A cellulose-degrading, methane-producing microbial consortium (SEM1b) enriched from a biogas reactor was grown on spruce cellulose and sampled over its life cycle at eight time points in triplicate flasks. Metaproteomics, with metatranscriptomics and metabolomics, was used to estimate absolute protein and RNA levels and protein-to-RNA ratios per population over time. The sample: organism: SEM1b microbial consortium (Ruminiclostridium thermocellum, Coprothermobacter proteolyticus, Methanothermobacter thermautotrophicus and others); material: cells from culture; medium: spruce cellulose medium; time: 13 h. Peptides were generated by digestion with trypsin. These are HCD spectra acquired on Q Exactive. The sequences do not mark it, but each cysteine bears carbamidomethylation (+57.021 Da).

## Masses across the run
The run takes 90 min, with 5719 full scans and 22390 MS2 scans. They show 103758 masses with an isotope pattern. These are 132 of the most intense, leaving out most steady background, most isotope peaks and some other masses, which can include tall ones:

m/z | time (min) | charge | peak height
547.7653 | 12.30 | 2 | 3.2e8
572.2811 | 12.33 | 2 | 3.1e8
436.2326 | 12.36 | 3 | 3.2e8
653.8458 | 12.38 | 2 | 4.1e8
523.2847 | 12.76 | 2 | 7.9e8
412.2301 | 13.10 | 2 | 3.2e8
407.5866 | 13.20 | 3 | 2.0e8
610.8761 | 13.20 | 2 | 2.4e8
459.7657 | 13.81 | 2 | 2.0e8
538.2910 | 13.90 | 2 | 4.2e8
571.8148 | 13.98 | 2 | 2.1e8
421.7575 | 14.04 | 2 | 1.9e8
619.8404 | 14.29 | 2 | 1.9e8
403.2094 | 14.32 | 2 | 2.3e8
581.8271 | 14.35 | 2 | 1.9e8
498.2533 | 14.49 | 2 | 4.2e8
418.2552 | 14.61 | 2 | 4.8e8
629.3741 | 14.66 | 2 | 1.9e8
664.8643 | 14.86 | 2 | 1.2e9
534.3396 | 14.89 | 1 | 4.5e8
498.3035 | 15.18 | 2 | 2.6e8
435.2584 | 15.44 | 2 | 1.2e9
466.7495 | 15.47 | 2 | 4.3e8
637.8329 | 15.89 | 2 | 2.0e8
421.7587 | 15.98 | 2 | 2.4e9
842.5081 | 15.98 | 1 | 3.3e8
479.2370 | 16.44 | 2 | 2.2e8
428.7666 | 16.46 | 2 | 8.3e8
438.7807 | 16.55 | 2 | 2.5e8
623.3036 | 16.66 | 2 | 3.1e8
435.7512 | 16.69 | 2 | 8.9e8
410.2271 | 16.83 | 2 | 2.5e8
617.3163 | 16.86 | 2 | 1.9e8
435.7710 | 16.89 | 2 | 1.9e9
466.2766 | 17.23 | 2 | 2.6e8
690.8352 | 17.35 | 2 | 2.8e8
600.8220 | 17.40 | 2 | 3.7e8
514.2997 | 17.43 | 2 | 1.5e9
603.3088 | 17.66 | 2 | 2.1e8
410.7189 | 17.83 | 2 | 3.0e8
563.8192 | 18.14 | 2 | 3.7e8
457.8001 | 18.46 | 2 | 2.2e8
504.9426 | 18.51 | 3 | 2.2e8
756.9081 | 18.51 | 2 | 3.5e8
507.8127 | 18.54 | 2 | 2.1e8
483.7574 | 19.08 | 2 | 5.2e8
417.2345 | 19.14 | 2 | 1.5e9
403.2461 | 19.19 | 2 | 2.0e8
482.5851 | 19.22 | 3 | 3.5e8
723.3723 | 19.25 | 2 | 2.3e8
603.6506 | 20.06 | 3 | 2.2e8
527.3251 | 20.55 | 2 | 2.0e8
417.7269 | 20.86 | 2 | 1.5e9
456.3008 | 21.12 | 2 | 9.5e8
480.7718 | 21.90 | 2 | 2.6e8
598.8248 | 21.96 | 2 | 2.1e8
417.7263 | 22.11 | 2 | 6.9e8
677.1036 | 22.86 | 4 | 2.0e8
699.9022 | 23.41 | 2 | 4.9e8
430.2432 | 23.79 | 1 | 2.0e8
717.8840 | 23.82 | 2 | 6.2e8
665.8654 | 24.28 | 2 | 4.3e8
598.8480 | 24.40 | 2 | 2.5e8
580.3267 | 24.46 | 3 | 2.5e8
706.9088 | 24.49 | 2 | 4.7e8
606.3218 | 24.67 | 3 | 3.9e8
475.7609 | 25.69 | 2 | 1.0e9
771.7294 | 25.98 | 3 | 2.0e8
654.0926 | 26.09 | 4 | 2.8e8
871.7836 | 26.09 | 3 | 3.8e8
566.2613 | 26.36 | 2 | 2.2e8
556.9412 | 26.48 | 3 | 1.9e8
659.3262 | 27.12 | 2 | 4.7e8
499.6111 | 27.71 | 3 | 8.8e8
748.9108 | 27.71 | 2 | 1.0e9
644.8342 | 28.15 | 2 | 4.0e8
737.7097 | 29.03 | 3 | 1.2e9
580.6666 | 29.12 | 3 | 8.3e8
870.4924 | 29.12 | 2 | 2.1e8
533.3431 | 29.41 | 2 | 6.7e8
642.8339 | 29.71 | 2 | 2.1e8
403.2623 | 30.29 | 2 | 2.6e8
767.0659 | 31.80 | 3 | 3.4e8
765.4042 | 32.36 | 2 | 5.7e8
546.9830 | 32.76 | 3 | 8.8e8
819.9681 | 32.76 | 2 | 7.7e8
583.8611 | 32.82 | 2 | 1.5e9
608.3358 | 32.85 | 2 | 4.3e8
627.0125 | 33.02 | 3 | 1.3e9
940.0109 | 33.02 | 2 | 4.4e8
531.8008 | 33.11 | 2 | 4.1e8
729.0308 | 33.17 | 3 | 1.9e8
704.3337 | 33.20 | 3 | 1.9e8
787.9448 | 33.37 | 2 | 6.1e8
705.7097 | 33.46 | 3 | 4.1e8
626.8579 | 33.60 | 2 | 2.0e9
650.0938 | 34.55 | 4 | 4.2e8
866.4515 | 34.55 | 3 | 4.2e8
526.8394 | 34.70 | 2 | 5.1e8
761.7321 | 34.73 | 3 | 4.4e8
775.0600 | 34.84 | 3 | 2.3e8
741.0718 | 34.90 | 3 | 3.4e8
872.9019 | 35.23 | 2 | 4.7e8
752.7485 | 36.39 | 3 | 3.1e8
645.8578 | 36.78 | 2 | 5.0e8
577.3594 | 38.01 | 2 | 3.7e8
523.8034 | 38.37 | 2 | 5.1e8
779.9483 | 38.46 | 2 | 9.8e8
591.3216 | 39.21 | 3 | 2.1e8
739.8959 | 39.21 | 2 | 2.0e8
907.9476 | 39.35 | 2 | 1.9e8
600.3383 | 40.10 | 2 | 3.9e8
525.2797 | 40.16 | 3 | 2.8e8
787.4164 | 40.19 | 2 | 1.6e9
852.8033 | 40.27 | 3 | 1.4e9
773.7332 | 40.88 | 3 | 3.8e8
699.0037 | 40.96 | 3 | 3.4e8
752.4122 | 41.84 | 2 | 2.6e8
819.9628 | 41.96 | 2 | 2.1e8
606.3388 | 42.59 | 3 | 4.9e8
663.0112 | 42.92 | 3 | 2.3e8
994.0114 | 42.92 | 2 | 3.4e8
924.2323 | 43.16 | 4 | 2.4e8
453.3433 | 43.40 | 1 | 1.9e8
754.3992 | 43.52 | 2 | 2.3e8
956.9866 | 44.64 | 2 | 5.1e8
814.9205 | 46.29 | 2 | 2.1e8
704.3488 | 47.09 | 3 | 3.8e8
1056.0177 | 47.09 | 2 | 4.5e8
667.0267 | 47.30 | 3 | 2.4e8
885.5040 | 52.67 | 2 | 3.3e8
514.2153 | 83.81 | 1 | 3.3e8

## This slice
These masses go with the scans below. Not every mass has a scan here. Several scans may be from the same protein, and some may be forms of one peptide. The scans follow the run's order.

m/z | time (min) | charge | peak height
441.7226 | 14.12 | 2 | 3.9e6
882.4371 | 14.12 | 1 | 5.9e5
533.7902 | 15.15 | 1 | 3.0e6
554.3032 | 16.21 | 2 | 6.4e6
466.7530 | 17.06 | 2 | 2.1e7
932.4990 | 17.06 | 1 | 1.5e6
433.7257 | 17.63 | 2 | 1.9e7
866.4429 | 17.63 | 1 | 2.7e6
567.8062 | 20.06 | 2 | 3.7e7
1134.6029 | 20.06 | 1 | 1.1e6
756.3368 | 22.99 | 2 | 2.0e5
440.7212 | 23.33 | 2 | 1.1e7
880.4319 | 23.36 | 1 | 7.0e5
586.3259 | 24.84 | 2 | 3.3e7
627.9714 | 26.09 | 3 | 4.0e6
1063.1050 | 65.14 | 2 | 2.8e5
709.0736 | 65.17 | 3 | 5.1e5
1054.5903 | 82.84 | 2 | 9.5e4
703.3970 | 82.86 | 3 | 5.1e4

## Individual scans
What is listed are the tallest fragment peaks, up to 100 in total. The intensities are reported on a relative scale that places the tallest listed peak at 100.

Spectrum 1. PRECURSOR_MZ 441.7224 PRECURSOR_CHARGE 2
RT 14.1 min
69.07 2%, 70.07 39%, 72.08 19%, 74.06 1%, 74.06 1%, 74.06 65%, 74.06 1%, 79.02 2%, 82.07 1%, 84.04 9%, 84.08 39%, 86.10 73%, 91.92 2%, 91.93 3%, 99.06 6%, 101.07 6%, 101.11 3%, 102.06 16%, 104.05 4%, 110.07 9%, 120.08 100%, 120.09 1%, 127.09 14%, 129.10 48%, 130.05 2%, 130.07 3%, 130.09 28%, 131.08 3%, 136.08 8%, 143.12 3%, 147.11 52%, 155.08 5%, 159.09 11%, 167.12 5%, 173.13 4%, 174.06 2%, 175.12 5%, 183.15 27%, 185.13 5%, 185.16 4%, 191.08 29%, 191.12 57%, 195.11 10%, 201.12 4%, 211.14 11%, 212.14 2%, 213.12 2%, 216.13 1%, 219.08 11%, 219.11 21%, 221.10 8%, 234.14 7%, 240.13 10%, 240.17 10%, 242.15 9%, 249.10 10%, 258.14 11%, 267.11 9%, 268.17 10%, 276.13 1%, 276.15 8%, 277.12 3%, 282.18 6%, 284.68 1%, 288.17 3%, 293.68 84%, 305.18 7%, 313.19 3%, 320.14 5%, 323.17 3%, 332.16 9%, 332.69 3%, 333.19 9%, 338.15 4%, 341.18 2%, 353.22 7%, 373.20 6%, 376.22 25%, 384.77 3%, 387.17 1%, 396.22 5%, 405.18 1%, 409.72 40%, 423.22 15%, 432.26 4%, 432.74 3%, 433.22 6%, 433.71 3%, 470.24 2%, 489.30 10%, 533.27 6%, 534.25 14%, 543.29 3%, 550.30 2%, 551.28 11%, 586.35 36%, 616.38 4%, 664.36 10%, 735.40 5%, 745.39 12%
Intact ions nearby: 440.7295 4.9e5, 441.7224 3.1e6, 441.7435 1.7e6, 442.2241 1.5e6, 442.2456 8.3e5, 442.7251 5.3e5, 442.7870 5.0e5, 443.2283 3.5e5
Proposed sequence: M(+15.99)AIQFEK
P(correct): 0.99
What each peak is: imm(F) at 120.08 | imm(L/I) at 86.10 | y1 at 147.11 | y1-H2O at 129.10 | precursor-CH4SO 2+ at 409.72 | imm(K-NH3) at 84.08 | a2 at 191.08 | y1-NH3 at 130.09 | imm(E) at 102.06 | y3 at 423.22 | y4-NH3 at 534.25 | y4 at 551.28 | b2 at 219.08 | y2-H2O at 258.14 | b3-CH4SO at 268.17 | y5 at 664.36 | imm(E-H2O) at 84.04 | b3 at 332.16 | y2 at 276.15 | y4-H2O at 533.27 | imm(Q) at 101.07 | b4-CH4SO at 396.22 | y6 at 735.40 | b2-CH4SO at 155.08 | imm(M) at 104.05 | b5-CH4SO at 543.29 | int(AIQ) at 313.19 | y5 2+ at 332.69 | imm(K) at 101.11 | int(QFE-H2O) at 387.17 | int(QFE) at 405.18

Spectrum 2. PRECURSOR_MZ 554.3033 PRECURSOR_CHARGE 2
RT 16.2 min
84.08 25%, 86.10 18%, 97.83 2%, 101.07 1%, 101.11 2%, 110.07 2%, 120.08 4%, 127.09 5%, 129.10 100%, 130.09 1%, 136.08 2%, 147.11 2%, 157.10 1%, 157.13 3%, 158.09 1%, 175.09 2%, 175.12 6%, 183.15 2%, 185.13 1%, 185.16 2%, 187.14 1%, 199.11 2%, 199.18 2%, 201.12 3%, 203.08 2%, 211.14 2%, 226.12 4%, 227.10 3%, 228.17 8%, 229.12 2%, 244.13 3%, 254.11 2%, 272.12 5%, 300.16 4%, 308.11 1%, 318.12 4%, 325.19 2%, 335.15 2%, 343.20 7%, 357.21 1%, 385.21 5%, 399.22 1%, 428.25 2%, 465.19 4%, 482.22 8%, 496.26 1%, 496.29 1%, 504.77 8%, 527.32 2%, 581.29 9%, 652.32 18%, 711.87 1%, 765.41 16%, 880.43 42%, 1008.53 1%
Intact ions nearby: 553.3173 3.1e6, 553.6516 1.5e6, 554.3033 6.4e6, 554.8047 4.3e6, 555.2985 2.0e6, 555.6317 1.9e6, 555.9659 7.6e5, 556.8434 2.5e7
Proposed sequence: VKDLAVFCR
P(correct): 0.99
What each peak is: y7 at 880.43 | imm(K-NH3) at 84.08 | y5 at 652.32 | imm(L/I) at 86.10 | y6 at 765.41 | y4 at 581.29 | y8 2+ at 504.77 | b2 at 228.17 | y3 at 482.22 | b3 at 343.20 | y1 at 175.12 | y3-NH3 at 465.19 | int(DLA) at 300.16 | imm(F) at 120.08 | y2-NH3 at 318.12 | int(LA-CO) at 157.13 | int(KD) at 244.13 | int(DL-CO) at 201.12 | imm(K) at 101.11 | y2 at 335.15 | int(DL) at 229.12 | int(KDLA) at 428.25 | b2-NH3 at 211.14 | b5 at 527.32 | b3-H2O at 325.19 | y8 at 1008.53 | int(KDL) at 357.21 | int(LA) at 185.13 | y8-NH3 2+ at 496.26 | int(DLAV) at 399.22 | int(FC) at 308.11 | y1-NH3 at 158.09

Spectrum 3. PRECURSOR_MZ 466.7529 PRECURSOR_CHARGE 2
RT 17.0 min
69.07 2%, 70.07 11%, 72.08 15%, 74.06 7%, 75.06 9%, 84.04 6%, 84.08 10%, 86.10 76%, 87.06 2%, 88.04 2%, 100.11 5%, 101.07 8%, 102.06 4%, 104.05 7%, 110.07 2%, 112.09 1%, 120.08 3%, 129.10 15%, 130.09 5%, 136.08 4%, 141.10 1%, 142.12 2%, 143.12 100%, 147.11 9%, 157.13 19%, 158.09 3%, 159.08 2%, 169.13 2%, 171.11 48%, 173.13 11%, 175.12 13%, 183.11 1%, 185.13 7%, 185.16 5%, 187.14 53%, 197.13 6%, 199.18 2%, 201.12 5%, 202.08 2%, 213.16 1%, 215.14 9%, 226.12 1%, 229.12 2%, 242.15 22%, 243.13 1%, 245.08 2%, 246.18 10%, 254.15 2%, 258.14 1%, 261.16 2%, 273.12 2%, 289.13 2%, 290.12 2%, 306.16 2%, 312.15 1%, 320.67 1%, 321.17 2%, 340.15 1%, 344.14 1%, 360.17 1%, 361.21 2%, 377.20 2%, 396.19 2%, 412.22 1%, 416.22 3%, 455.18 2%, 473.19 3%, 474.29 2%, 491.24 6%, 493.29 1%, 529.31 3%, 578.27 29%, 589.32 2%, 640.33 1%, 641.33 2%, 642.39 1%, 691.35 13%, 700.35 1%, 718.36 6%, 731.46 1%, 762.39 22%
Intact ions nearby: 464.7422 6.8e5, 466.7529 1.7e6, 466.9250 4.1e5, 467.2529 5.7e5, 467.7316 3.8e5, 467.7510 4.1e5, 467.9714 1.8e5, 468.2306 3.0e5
Proposed sequence: GIALSNAMR
P(correct): 0.99
What each peak is: a2 at 143.12 | imm(L/I) at 86.10 | b2 at 171.11 | y5 at 578.27 | y7 at 762.39 | b3 at 242.15 | int(IA-CO) at 157.13 | y1 at 175.12 | y6 at 691.35 | int(LS-CO) at 173.13 | imm(M) at 104.05 | int(IA) at 185.13 | y4 at 491.24 | int(LS) at 201.12 | y1-NH3 at 158.09 | y3 at 377.20 | int(SNA) at 273.12 | y2-NH3 at 289.13 | imm(N) at 87.06 | y2 at 306.16 | int(SN) at 202.08 | imm(R-NH3) at 112.09 | y3-NH3 at 360.17 | int(LS-H2O) at 183.11

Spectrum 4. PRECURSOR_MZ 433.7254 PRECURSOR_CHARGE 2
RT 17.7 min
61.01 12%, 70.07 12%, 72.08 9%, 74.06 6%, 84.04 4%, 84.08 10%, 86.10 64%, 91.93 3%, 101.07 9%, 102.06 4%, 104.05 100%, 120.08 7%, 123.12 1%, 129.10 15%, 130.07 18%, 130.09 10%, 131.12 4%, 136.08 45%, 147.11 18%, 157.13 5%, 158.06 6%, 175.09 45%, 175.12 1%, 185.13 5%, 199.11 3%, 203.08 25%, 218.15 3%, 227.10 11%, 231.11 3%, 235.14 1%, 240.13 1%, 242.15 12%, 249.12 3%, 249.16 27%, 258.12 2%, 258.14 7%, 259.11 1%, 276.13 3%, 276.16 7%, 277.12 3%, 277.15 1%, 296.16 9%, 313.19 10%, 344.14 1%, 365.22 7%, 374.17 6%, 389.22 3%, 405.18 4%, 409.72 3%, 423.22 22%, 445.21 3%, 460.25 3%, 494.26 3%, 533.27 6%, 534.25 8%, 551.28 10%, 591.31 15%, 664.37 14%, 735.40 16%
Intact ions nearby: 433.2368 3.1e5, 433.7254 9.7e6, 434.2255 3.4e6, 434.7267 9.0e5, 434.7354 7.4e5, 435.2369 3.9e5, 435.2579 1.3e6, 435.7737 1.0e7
Compared with scan 1, the neutral mass is about 15.99 Da lighter. The peaks in common include that scan's y1, y2, y3, y4, y5 and y6. Moved by the same mass: that scan's b2 to 203.08.
Proposed sequence: MAIQFEK
P(correct): 0.99
What each peak is: imm(M) at 104.05 | imm(L/I) at 86.10 | a2 at 175.09 | b2 at 203.08 | y3 at 423.22 | y1 at 147.11 | y6 at 735.40 | y1-H2O at 129.10 | y5 at 664.37 | int(IQ) at 242.15 | y1-NH3 at 130.09 | imm(K-NH3) at 84.08 | y4 at 551.28 | int(AIQ) at 313.19 | imm(Q) at 101.07 | y4-NH3 at 534.25 | imm(F) at 120.08 | y2-H2O at 258.14 | y2 at 276.16 | y4-H2O at 533.27 | int(AI) at 185.13 | int(AI-CO) at 157.13 | int(QFE) at 405.18 | imm(E) at 102.06 | imm(E-H2O) at 84.04 | int(IQF) at 389.22 | int(FE) at 277.12 | int(QF) at 276.13 | int(AIQF) at 460.25 | int(FE-CO) at 249.12 | int(FE-H2O) at 259.11

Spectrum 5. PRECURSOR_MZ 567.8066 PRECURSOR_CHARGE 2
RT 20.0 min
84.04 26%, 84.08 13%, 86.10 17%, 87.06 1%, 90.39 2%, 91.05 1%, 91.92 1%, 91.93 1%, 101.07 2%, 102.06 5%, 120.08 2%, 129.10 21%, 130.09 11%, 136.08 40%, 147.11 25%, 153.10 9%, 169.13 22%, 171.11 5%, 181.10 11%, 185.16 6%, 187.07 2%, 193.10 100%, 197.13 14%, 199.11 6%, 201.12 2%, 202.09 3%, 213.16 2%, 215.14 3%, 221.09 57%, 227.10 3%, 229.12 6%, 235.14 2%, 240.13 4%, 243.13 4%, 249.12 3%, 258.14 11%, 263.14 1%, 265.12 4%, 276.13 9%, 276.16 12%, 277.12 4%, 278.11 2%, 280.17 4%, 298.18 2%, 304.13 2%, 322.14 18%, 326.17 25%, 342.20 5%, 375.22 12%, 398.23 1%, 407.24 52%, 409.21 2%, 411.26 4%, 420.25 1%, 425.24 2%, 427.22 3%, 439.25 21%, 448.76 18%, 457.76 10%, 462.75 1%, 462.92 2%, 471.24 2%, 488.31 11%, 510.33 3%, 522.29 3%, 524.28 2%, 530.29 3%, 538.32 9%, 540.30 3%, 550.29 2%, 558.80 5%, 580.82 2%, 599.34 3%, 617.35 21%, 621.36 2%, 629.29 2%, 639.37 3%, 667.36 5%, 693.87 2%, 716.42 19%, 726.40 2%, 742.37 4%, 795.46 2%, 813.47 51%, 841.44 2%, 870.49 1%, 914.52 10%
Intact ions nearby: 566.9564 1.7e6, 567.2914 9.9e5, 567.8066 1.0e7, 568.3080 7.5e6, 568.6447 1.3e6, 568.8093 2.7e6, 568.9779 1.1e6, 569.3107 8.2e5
Proposed sequence: GYTPVEIVEK
P(correct): 0.99
What each peak is: a2 at 193.10 | b2 at 221.09 | y7 2+ at 407.24 | y7 at 813.47 | imm(Y) at 136.08 | imm(E-H2O) at 84.04 | int(PVE) at 326.17 | y1 at 147.11 | int(PV-CO) at 169.13 | int(PVEI) at 439.25 | y1-H2O at 129.10 | y5 at 617.35 | y6 at 716.42 | b3 at 322.14 | y8-H2O 2+ at 448.76 | imm(L/I) at 86.10 | int(PV) at 197.13 | imm(K-NH3) at 84.08 | y2 at 276.16 | y3 at 375.22 | y2-H2O at 258.14 | y4 at 488.31 | y1-NH3 at 130.09 | int(TP-H2O) at 181.10 | y8 2+ at 457.76 | y8 at 914.52 | int(PVEIV) at 538.32 | int(TP) at 199.11 | int(VE) at 229.12 | int(IV-CO) at 185.16 | int(VEI) at 342.20 | int(TP-CO) at 171.11 | imm(E) at 102.06 | precursor-H2O 2+ at 558.80 | int(PVEIVE) at 667.36 | int(TPV-H2O) at 280.17 | b7-H2O at 742.37 | int(EI) at 243.13 | int(YT) at 265.12 | int(TPVE) at 427.22 | int(EI-CO) at 215.14 | y5-H2O at 599.34 | y9-H2O 2+ at 530.29 | int(IV) at 213.16 | int(TPV) at 298.18 | y7-H2O at 795.46 | int(EIVE) at 471.24 | b8-H2O at 841.44 | b3-H2O at 304.13 | b6-H2O at 629.29 | int(VE-CO) at 201.12 | y7-H2O 2+ at 398.23

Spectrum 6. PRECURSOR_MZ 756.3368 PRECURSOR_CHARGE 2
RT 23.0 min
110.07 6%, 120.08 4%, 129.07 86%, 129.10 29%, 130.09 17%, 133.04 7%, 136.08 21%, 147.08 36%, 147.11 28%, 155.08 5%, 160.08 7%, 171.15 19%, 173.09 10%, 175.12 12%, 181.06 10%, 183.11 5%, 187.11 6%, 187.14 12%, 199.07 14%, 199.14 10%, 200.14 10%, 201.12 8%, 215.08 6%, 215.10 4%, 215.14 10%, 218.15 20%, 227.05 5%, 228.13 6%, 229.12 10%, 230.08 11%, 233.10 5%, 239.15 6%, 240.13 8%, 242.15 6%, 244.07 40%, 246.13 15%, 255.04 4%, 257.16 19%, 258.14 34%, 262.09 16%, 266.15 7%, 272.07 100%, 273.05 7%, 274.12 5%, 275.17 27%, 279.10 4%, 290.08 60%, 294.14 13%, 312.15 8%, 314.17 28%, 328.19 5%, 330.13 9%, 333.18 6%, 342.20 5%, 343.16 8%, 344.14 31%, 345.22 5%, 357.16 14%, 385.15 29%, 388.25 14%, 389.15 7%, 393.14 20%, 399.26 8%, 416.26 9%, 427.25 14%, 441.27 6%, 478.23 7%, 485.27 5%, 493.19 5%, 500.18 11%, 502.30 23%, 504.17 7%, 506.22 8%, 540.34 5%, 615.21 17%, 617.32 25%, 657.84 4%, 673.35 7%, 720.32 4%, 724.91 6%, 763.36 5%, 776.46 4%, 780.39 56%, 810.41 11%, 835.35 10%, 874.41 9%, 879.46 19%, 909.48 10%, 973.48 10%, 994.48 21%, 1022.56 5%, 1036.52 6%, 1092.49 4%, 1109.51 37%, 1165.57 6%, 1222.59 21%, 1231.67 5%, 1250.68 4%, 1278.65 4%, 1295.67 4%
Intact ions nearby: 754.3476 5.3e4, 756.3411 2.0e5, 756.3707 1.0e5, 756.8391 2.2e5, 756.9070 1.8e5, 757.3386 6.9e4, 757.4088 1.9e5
Proposed sequence: ECLDDVYDNIQK
P(correct): 0.99
What each peak is: b2-H2O at 272.07 | b2 at 290.08 | y6 at 780.39 | y9 at 1109.51 | y2-NH3 at 258.14 | int(LDD) at 344.14 | b3-H2O at 385.15 | y1-H2O at 129.10 | y1 at 147.11 | y2 at 275.17 | y5 at 617.32 | y4 at 502.30 | y8 at 994.48 | imm(Y) at 136.08 | y10 at 1222.59 | int(YDN) at 393.14 | y7 at 879.46 | y2-H2O at 257.16 | y1-NH3 at 130.09 | b5-H2O at 615.21 | a2 at 262.09 | int(CL-CO) at 246.13 | y3 at 388.25 | int(DN) at 230.08 | b4-H2O at 500.18 | int(NI-CO) at 200.14 | int(LD) at 229.12 | int(DDV) at 330.13 | int(YDNI) at 506.22 | int(LD-CO) at 201.12 | int(DNI) at 343.16 | imm(C(cam)) at 133.04 | int(CLD) at 389.15 | int(CLDD) at 504.17 | int(DV-CO) at 187.11 | int(IQ) at 242.15 | int(NI) at 228.13 | y6-NH3 at 763.36 | int(CL) at 274.12 | int(DDVY) at 493.19 | y4-NH3 at 485.27 | int(YD) at 279.10 | y9-NH3 at 1092.49 | int(DV) at 215.10
Looks chimeric with: VVDLIVHM(+15.99)ASVDAK/2 at m/z 756.91, with b2 at 199.14 | y2 at 218.15 | b3 at 314.17 | y3 at 333.18 | b4 at 427.25 | b5 at 540.34 | b7 at 776.46 | y8 at 874.41 | y9 at 973.48 | b12 at 1295.67

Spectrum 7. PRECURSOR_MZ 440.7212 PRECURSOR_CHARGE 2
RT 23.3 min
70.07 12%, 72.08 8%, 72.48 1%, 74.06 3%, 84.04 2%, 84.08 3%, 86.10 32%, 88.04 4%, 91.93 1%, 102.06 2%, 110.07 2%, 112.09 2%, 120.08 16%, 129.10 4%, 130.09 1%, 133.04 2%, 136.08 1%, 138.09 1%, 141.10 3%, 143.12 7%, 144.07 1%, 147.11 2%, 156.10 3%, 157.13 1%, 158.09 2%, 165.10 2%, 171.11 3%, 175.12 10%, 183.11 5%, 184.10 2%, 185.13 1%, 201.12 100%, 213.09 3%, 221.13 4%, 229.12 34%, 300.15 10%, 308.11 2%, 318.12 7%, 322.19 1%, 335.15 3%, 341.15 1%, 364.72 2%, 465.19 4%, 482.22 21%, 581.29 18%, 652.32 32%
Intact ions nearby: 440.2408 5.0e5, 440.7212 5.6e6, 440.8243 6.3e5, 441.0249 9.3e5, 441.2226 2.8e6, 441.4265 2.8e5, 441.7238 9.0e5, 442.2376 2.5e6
Relative to scan 2, the neutral mass is about 227.16 Da lighter. The peaks in common include scan 2's y1, y2, y3, y4 and y5. Shifted by that mass: scan 2's b5 to 300.15 (b3 here).
Proposed sequence: DLAVFCR
P(correct): 0.98
What each peak is: a2 at 201.12 | b2 at 229.12 | y5 at 652.32 | imm(L/I) at 86.10 | y3 at 482.22 | y4 at 581.29 | imm(F) at 120.08 | b3 at 300.15 | y1 at 175.12 | imm(V) at 72.08 | int(AV-CO) at 143.12 | y2-NH3 at 318.12 | a1 at 88.04 | y3-NH3 at 465.19 | y2 at 335.15 | int(AV) at 171.11 | int(FC) at 308.11 | y1-NH3 at 158.09 | imm(R-NH3) at 112.09 | imm(C(cam)) at 133.04 | int(LA) at 185.13 | int(LA-CO) at 157.13

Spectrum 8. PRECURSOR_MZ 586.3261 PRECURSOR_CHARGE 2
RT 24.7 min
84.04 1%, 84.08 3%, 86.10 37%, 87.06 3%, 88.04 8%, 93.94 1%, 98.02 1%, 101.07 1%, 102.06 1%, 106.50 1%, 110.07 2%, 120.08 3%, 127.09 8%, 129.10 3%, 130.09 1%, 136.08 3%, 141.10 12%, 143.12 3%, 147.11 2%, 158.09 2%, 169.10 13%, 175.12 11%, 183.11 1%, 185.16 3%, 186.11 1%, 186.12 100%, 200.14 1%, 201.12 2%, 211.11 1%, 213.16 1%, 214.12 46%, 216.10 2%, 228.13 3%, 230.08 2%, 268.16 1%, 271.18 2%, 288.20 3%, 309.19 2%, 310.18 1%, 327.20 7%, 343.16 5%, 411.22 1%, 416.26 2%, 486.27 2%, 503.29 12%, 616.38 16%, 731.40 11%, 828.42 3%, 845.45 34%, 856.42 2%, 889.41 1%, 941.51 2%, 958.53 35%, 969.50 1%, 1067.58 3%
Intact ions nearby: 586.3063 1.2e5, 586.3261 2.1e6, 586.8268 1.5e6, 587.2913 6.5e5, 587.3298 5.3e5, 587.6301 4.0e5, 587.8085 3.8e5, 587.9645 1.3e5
Proposed sequence: NVINDISQIR
P(correct): 0.99
What each peak is: a2 at 186.12 | b2 at 214.12 | imm(L/I) at 86.10 | y8 at 958.53 | y7 at 845.45 | y5 at 616.38 | y4 at 503.29 | y1 at 175.12 | y6 at 731.40 | imm(D) at 88.04 | b3 at 327.20 | int(IND) at 343.16 | int(VI-CO) at 185.16 | int(IN) at 228.13 | a1 at 87.06 | y7-NH3 at 828.42 | y2 at 288.20 | y8-NH3 at 941.51 | y3 at 416.26 | int(IS) at 201.12 | y2-NH3 at 271.18 | int(ND) at 230.08 | y4-NH3 at 486.27 | int(SQ) at 216.10 | y1-NH3 at 158.09 | b3-H2O at 309.19 | int(IS-H2O) at 183.11 | imm(Q) at 101.07 | imm(Q-NH3) at 84.04 | int(IN-CO) at 200.14 | b3-NH3 at 310.18 | int(VI) at 213.16

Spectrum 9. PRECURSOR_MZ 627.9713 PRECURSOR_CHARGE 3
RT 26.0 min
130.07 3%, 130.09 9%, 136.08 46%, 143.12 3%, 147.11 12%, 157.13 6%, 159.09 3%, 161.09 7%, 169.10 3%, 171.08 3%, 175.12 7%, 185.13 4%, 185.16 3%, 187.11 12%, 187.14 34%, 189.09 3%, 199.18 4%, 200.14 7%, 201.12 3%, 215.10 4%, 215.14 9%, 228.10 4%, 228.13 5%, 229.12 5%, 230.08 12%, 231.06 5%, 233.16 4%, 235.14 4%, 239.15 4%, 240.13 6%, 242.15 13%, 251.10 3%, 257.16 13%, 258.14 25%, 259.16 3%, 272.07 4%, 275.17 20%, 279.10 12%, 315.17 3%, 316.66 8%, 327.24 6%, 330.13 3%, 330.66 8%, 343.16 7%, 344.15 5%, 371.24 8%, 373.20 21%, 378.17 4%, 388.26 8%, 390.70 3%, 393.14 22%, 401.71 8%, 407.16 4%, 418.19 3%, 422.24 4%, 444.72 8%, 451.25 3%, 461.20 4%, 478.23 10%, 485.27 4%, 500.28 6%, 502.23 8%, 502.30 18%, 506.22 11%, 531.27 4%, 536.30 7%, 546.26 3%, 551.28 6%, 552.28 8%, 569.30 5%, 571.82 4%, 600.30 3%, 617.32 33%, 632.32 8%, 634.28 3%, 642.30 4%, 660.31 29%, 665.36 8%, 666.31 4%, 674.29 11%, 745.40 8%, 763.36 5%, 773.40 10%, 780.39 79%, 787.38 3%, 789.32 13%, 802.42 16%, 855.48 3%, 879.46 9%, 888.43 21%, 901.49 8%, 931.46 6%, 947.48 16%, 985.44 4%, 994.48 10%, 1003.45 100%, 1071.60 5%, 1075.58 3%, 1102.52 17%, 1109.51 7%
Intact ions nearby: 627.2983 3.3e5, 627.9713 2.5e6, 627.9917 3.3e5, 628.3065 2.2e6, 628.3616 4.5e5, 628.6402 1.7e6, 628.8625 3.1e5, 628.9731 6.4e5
Compared with scan 6, the neutral mass is about 370.23 Da heavier. Shared peaks include scan 6's y2, y3, y4, y5, y6, y7, y8 and y9. Shifted by that mass: scan 6's b2 to 660.31 (b5 here).
Proposed sequence: TLRECLDDVYDNIQK
P(correct): 0.99
What each peak is: b8 at 1003.45 | y6 at 780.39 | imm(Y) at 136.08 | a2 at 187.14 | y5 at 617.32 | b5 at 660.31 | y2-NH3 at 258.14 | int(YDN) at 393.14 | b7 at 888.43 | y2 at 275.17 | y4 at 502.30 | b9 at 1102.52 | y2-H2O at 257.16 | int(IQ) at 242.15 | int(DV-CO) at 187.11 | int(DN) at 230.08 | int(YD) at 279.10 | y1 at 147.11 | int(YDNI) at 506.22 | y8 at 994.48 | b6 at 773.40 | y1-NH3 at 130.09 | b2 at 215.14 | y7 at 879.46 | y3 at 388.26 | b8 2+ at 502.23 | a5 at 632.32 | a6 at 745.40 | b3 at 371.24 | b5 2+ at 330.66 | b7 2+ at 444.72 | y9 at 1109.51 | int(DNI) at 343.16 | int(NI-CO) at 200.14 | b4 at 500.28 | y6-NH3 at 763.36 | int(LD) at 229.12 | int(LDD) at 344.15 | int(NI) at 228.13 | int(DD) at 231.06 | b8-H2O at 985.44 | int(DVY) at 378.17 | int(DV) at 215.10 | b5-H2O at 642.30 | y4-NH3 at 485.27 | y5-NH3 at 600.30 | int(YD-CO) at 251.10 | int(LD-CO) at 201.12 | y6 2+ at 390.70 | int(DDV) at 330.13

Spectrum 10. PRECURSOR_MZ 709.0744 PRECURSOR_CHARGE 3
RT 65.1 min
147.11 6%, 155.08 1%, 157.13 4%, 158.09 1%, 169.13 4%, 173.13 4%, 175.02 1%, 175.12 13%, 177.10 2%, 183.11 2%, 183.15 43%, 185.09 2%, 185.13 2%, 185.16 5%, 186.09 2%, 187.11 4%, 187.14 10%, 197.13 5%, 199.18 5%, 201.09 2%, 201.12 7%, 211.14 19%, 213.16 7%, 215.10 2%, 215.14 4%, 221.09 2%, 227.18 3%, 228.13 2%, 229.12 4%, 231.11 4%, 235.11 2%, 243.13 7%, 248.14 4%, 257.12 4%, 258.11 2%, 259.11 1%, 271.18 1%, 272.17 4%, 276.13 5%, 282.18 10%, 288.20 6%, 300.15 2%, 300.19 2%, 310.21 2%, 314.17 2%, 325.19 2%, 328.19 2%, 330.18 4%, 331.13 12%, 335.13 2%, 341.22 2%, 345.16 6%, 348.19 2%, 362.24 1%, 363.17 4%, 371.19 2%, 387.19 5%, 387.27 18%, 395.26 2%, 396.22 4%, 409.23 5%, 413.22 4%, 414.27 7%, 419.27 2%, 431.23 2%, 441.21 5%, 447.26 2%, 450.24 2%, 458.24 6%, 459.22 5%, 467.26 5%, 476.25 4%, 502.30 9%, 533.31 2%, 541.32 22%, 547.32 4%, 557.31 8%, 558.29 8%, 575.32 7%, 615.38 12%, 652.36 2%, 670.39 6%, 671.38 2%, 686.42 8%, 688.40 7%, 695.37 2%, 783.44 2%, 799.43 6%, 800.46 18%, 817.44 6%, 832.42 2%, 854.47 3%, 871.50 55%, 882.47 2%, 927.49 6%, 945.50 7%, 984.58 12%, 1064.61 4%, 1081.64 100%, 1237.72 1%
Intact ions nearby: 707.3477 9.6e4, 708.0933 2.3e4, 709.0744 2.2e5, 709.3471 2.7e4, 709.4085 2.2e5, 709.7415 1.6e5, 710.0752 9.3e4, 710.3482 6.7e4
Proposed sequence: QFSIVLEAGVPIANALDVLR
P(correct): 0.99
What each peak is: y10 at 1081.64 | y8 at 871.50 | int(PI-CO) at 183.15 | y10 2+ at 541.32 | int(PI) at 211.14 | y3 at 387.27 | y7 at 800.46 | y1 at 175.12 | y9 at 984.58 | y5 at 615.38 | int(PIA) at 282.18 | y4 at 502.30 | b5-NH3 at 558.29 | y6 at 686.42 | b5-H2O at 557.31 | int(SI) at 201.12 | b9 at 945.50 | b6 at 688.40 | int(LE) at 243.13 | b5 at 575.32 | int(IV) at 213.16 | b7 at 817.44 | b4-H2O at 458.24 | b7-H2O at 799.43 | b9-H2O at 927.49 | b3-H2O at 345.16 | y2 at 288.20 | b6-H2O at 670.39 | int(VP) at 197.13 | b2 at 276.13 | int(IV-CO) at 185.16 | b4-NH3 at 459.22 | int(PIANA) at 467.26 | int(IA-CO) at 157.13 | int(LD) at 229.12 | int(DV-CO) at 187.11 | b4 at 476.25 | int(LE-CO) at 215.14 | int(VP-CO) at 169.13 | a5 at 547.32 | int(PIAN) at 396.22 | y10-NH3 at 1064.61 | int(FSI-H2O) at 330.18 | a2 at 248.14 | b3 at 363.17 | int(ANA) at 257.12 | int(SI-CO) at 173.13 | y8-NH3 at 854.47 | int(LEA) at 314.17 | int(AN) at 186.09 | int(IA) at 185.13 | int(EAG) at 258.11 | int(VPI) at 310.21 | int(SIV) at 300.19 | int(AGVP) at 325.19 | int(LEAG) at 371.19 | int(LDV) at 328.19 | int(AGV) at 228.13 | int(ALD) at 300.15 | int(FSIV) at 447.26 | b6-NH3 at 671.38 | int(FSI) at 348.19 | int(FS) at 235.11 | int(DV) at 215.10 | y7-NH3 at 783.44 | int(EA) at 201.09 | int(SI-H2O) at 183.11 | y1-NH3 at 158.09 | b2-NH3 at 259.11 | y12 at 1237.72 | y2-NH3 at 271.18

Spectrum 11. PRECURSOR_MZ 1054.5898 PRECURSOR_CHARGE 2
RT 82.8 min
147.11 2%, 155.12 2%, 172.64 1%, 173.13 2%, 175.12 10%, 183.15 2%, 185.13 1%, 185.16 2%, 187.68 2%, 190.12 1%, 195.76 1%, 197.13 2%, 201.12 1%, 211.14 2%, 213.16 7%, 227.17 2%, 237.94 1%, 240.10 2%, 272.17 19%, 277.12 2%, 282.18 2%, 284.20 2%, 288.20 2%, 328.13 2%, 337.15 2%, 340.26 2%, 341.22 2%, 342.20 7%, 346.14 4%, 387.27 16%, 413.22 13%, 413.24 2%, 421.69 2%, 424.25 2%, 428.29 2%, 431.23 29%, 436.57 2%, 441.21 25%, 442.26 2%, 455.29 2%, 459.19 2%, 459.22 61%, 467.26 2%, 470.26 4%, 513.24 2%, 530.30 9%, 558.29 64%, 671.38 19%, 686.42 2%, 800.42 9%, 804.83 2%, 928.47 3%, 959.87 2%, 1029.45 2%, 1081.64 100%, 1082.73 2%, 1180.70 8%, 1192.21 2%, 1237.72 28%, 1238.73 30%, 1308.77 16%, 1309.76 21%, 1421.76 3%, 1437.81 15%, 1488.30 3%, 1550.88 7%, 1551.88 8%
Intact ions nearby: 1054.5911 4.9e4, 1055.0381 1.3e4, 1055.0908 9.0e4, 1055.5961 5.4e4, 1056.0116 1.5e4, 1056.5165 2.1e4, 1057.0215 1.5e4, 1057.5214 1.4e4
Against scan 10, the neutral mass is about 17.04 Da lighter. The peaks in common include scan 10's y1, y2, y3, y6, y10 and y12. Moved by the same mass: scan 10's b3 to 346.14, b4 to 459.22, b5 to 558.29, b6 to 671.38, b7 to 800.42.
Proposed sequence: (-17.03)-QFSIVLEAGVPIANALDVLR
P(correct): 0.99
What each peak is: y10 at 1081.64 | b5 at 558.29 | b4 at 459.22 | y12 isotope at 1238.73 | a4 at 431.23 | y12 at 1237.72 | b4-H2O at 441.21 | y13 isotope at 1309.76 | b6 at 671.38 | y13 at 1308.77 | y3 at 387.27 | y14 at 1437.81 | y1 at 175.12 | b7 at 800.42 | a5 at 530.30 | y11 at 1180.70 | y15 isotope at 1551.88 | int(VLE) at 342.20 | int(IV) at 213.16 | y15 at 1550.88 | b3 at 346.14 | b9 at 928.47 | int(VLEA) at 413.24 | int(IV-CO) at 185.16 | y2 at 288.20 | b3-H2O at 328.13 | int(SI-CO) at 173.13 | y6 at 686.42 | int(PIANA) at 467.26 | int(IVLE) at 455.29 | int(PI) at 211.14 | int(PIA) at 282.18 | int(VP) at 197.13 | int(PI-CO) at 183.15 | int(SI) at 201.12 | int(IA) at 185.13

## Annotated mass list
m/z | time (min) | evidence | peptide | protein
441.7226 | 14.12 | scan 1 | M(+15.99)AIQFEK | Type II secretion system F domain-containing protein (A3DEF8)
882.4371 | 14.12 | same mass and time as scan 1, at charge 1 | M(+15.99)AIQFEK | Type II secretion system F domain-containing protein (A3DEF8)
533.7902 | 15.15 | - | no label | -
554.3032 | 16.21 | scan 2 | VKDLAVFCR | Type II secretion system F domain-containing protein (A3DEF8)
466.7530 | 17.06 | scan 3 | GIALSNAMR | Type II secretion system F domain-containing protein (A3DEF8)
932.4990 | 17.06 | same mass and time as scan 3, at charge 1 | GIALSNAMR | Type II secretion system F domain-containing protein (A3DEF8)
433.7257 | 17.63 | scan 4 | MAIQFEK | Type II secretion system F domain-containing protein (A3DEF8)
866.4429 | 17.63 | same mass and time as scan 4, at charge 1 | MAIQFEK | Type II secretion system F domain-containing protein (A3DEF8)
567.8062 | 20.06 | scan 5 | GYTPVEIVEK | Type II secretion system F domain-containing protein (A3DEF8)
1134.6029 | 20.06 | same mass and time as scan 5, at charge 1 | GYTPVEIVEK | Type II secretion system F domain-containing protein (A3DEF8)
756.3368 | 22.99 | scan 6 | ECLDDVYDNIQK | Type II secretion system F domain-containing protein (A3DEF8)
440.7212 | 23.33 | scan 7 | DLAVFCR | Type II secretion system F domain-containing protein (A3DEF8)
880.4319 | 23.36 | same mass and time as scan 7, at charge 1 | DLAVFCR | Type II secretion system F domain-containing protein (A3DEF8)
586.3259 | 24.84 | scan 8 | NVINDISQIR | Type II secretion system F domain-containing protein (A3DEF8)
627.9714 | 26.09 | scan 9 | TLRECLDDVYDNIQK | Type II secretion system F domain-containing protein (A3DEF8)
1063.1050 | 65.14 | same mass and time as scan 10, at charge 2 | QFSIVLEAGVPIANALDVLR | Type II secretion system F domain-containing protein (A3DEF8)
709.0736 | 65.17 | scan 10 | QFSIVLEAGVPIANALDVLR | Type II secretion system F domain-containing protein (A3DEF8)
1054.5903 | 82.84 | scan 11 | (-17.03)-QFSIVLEAGVPIANALDVLR | Type II secretion system F domain-containing protein (A3DEF8)
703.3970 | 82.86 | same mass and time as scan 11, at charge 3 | (-17.03)-QFSIVLEAGVPIANALDVLR | Type II secretion system F domain-containing protein (A3DEF8)

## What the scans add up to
- Scans 1, 2, 3, 4, 5, 6, 7, 8, 9, 10 and 11: 9 peptides of Type II secretion system F domain-containing protein (Cthe_1105, A3DEF8, Acetivibrio thermocellus). These scans cover residues 36-55, 63-91, 98-121 and 151-157 of its 404 residues.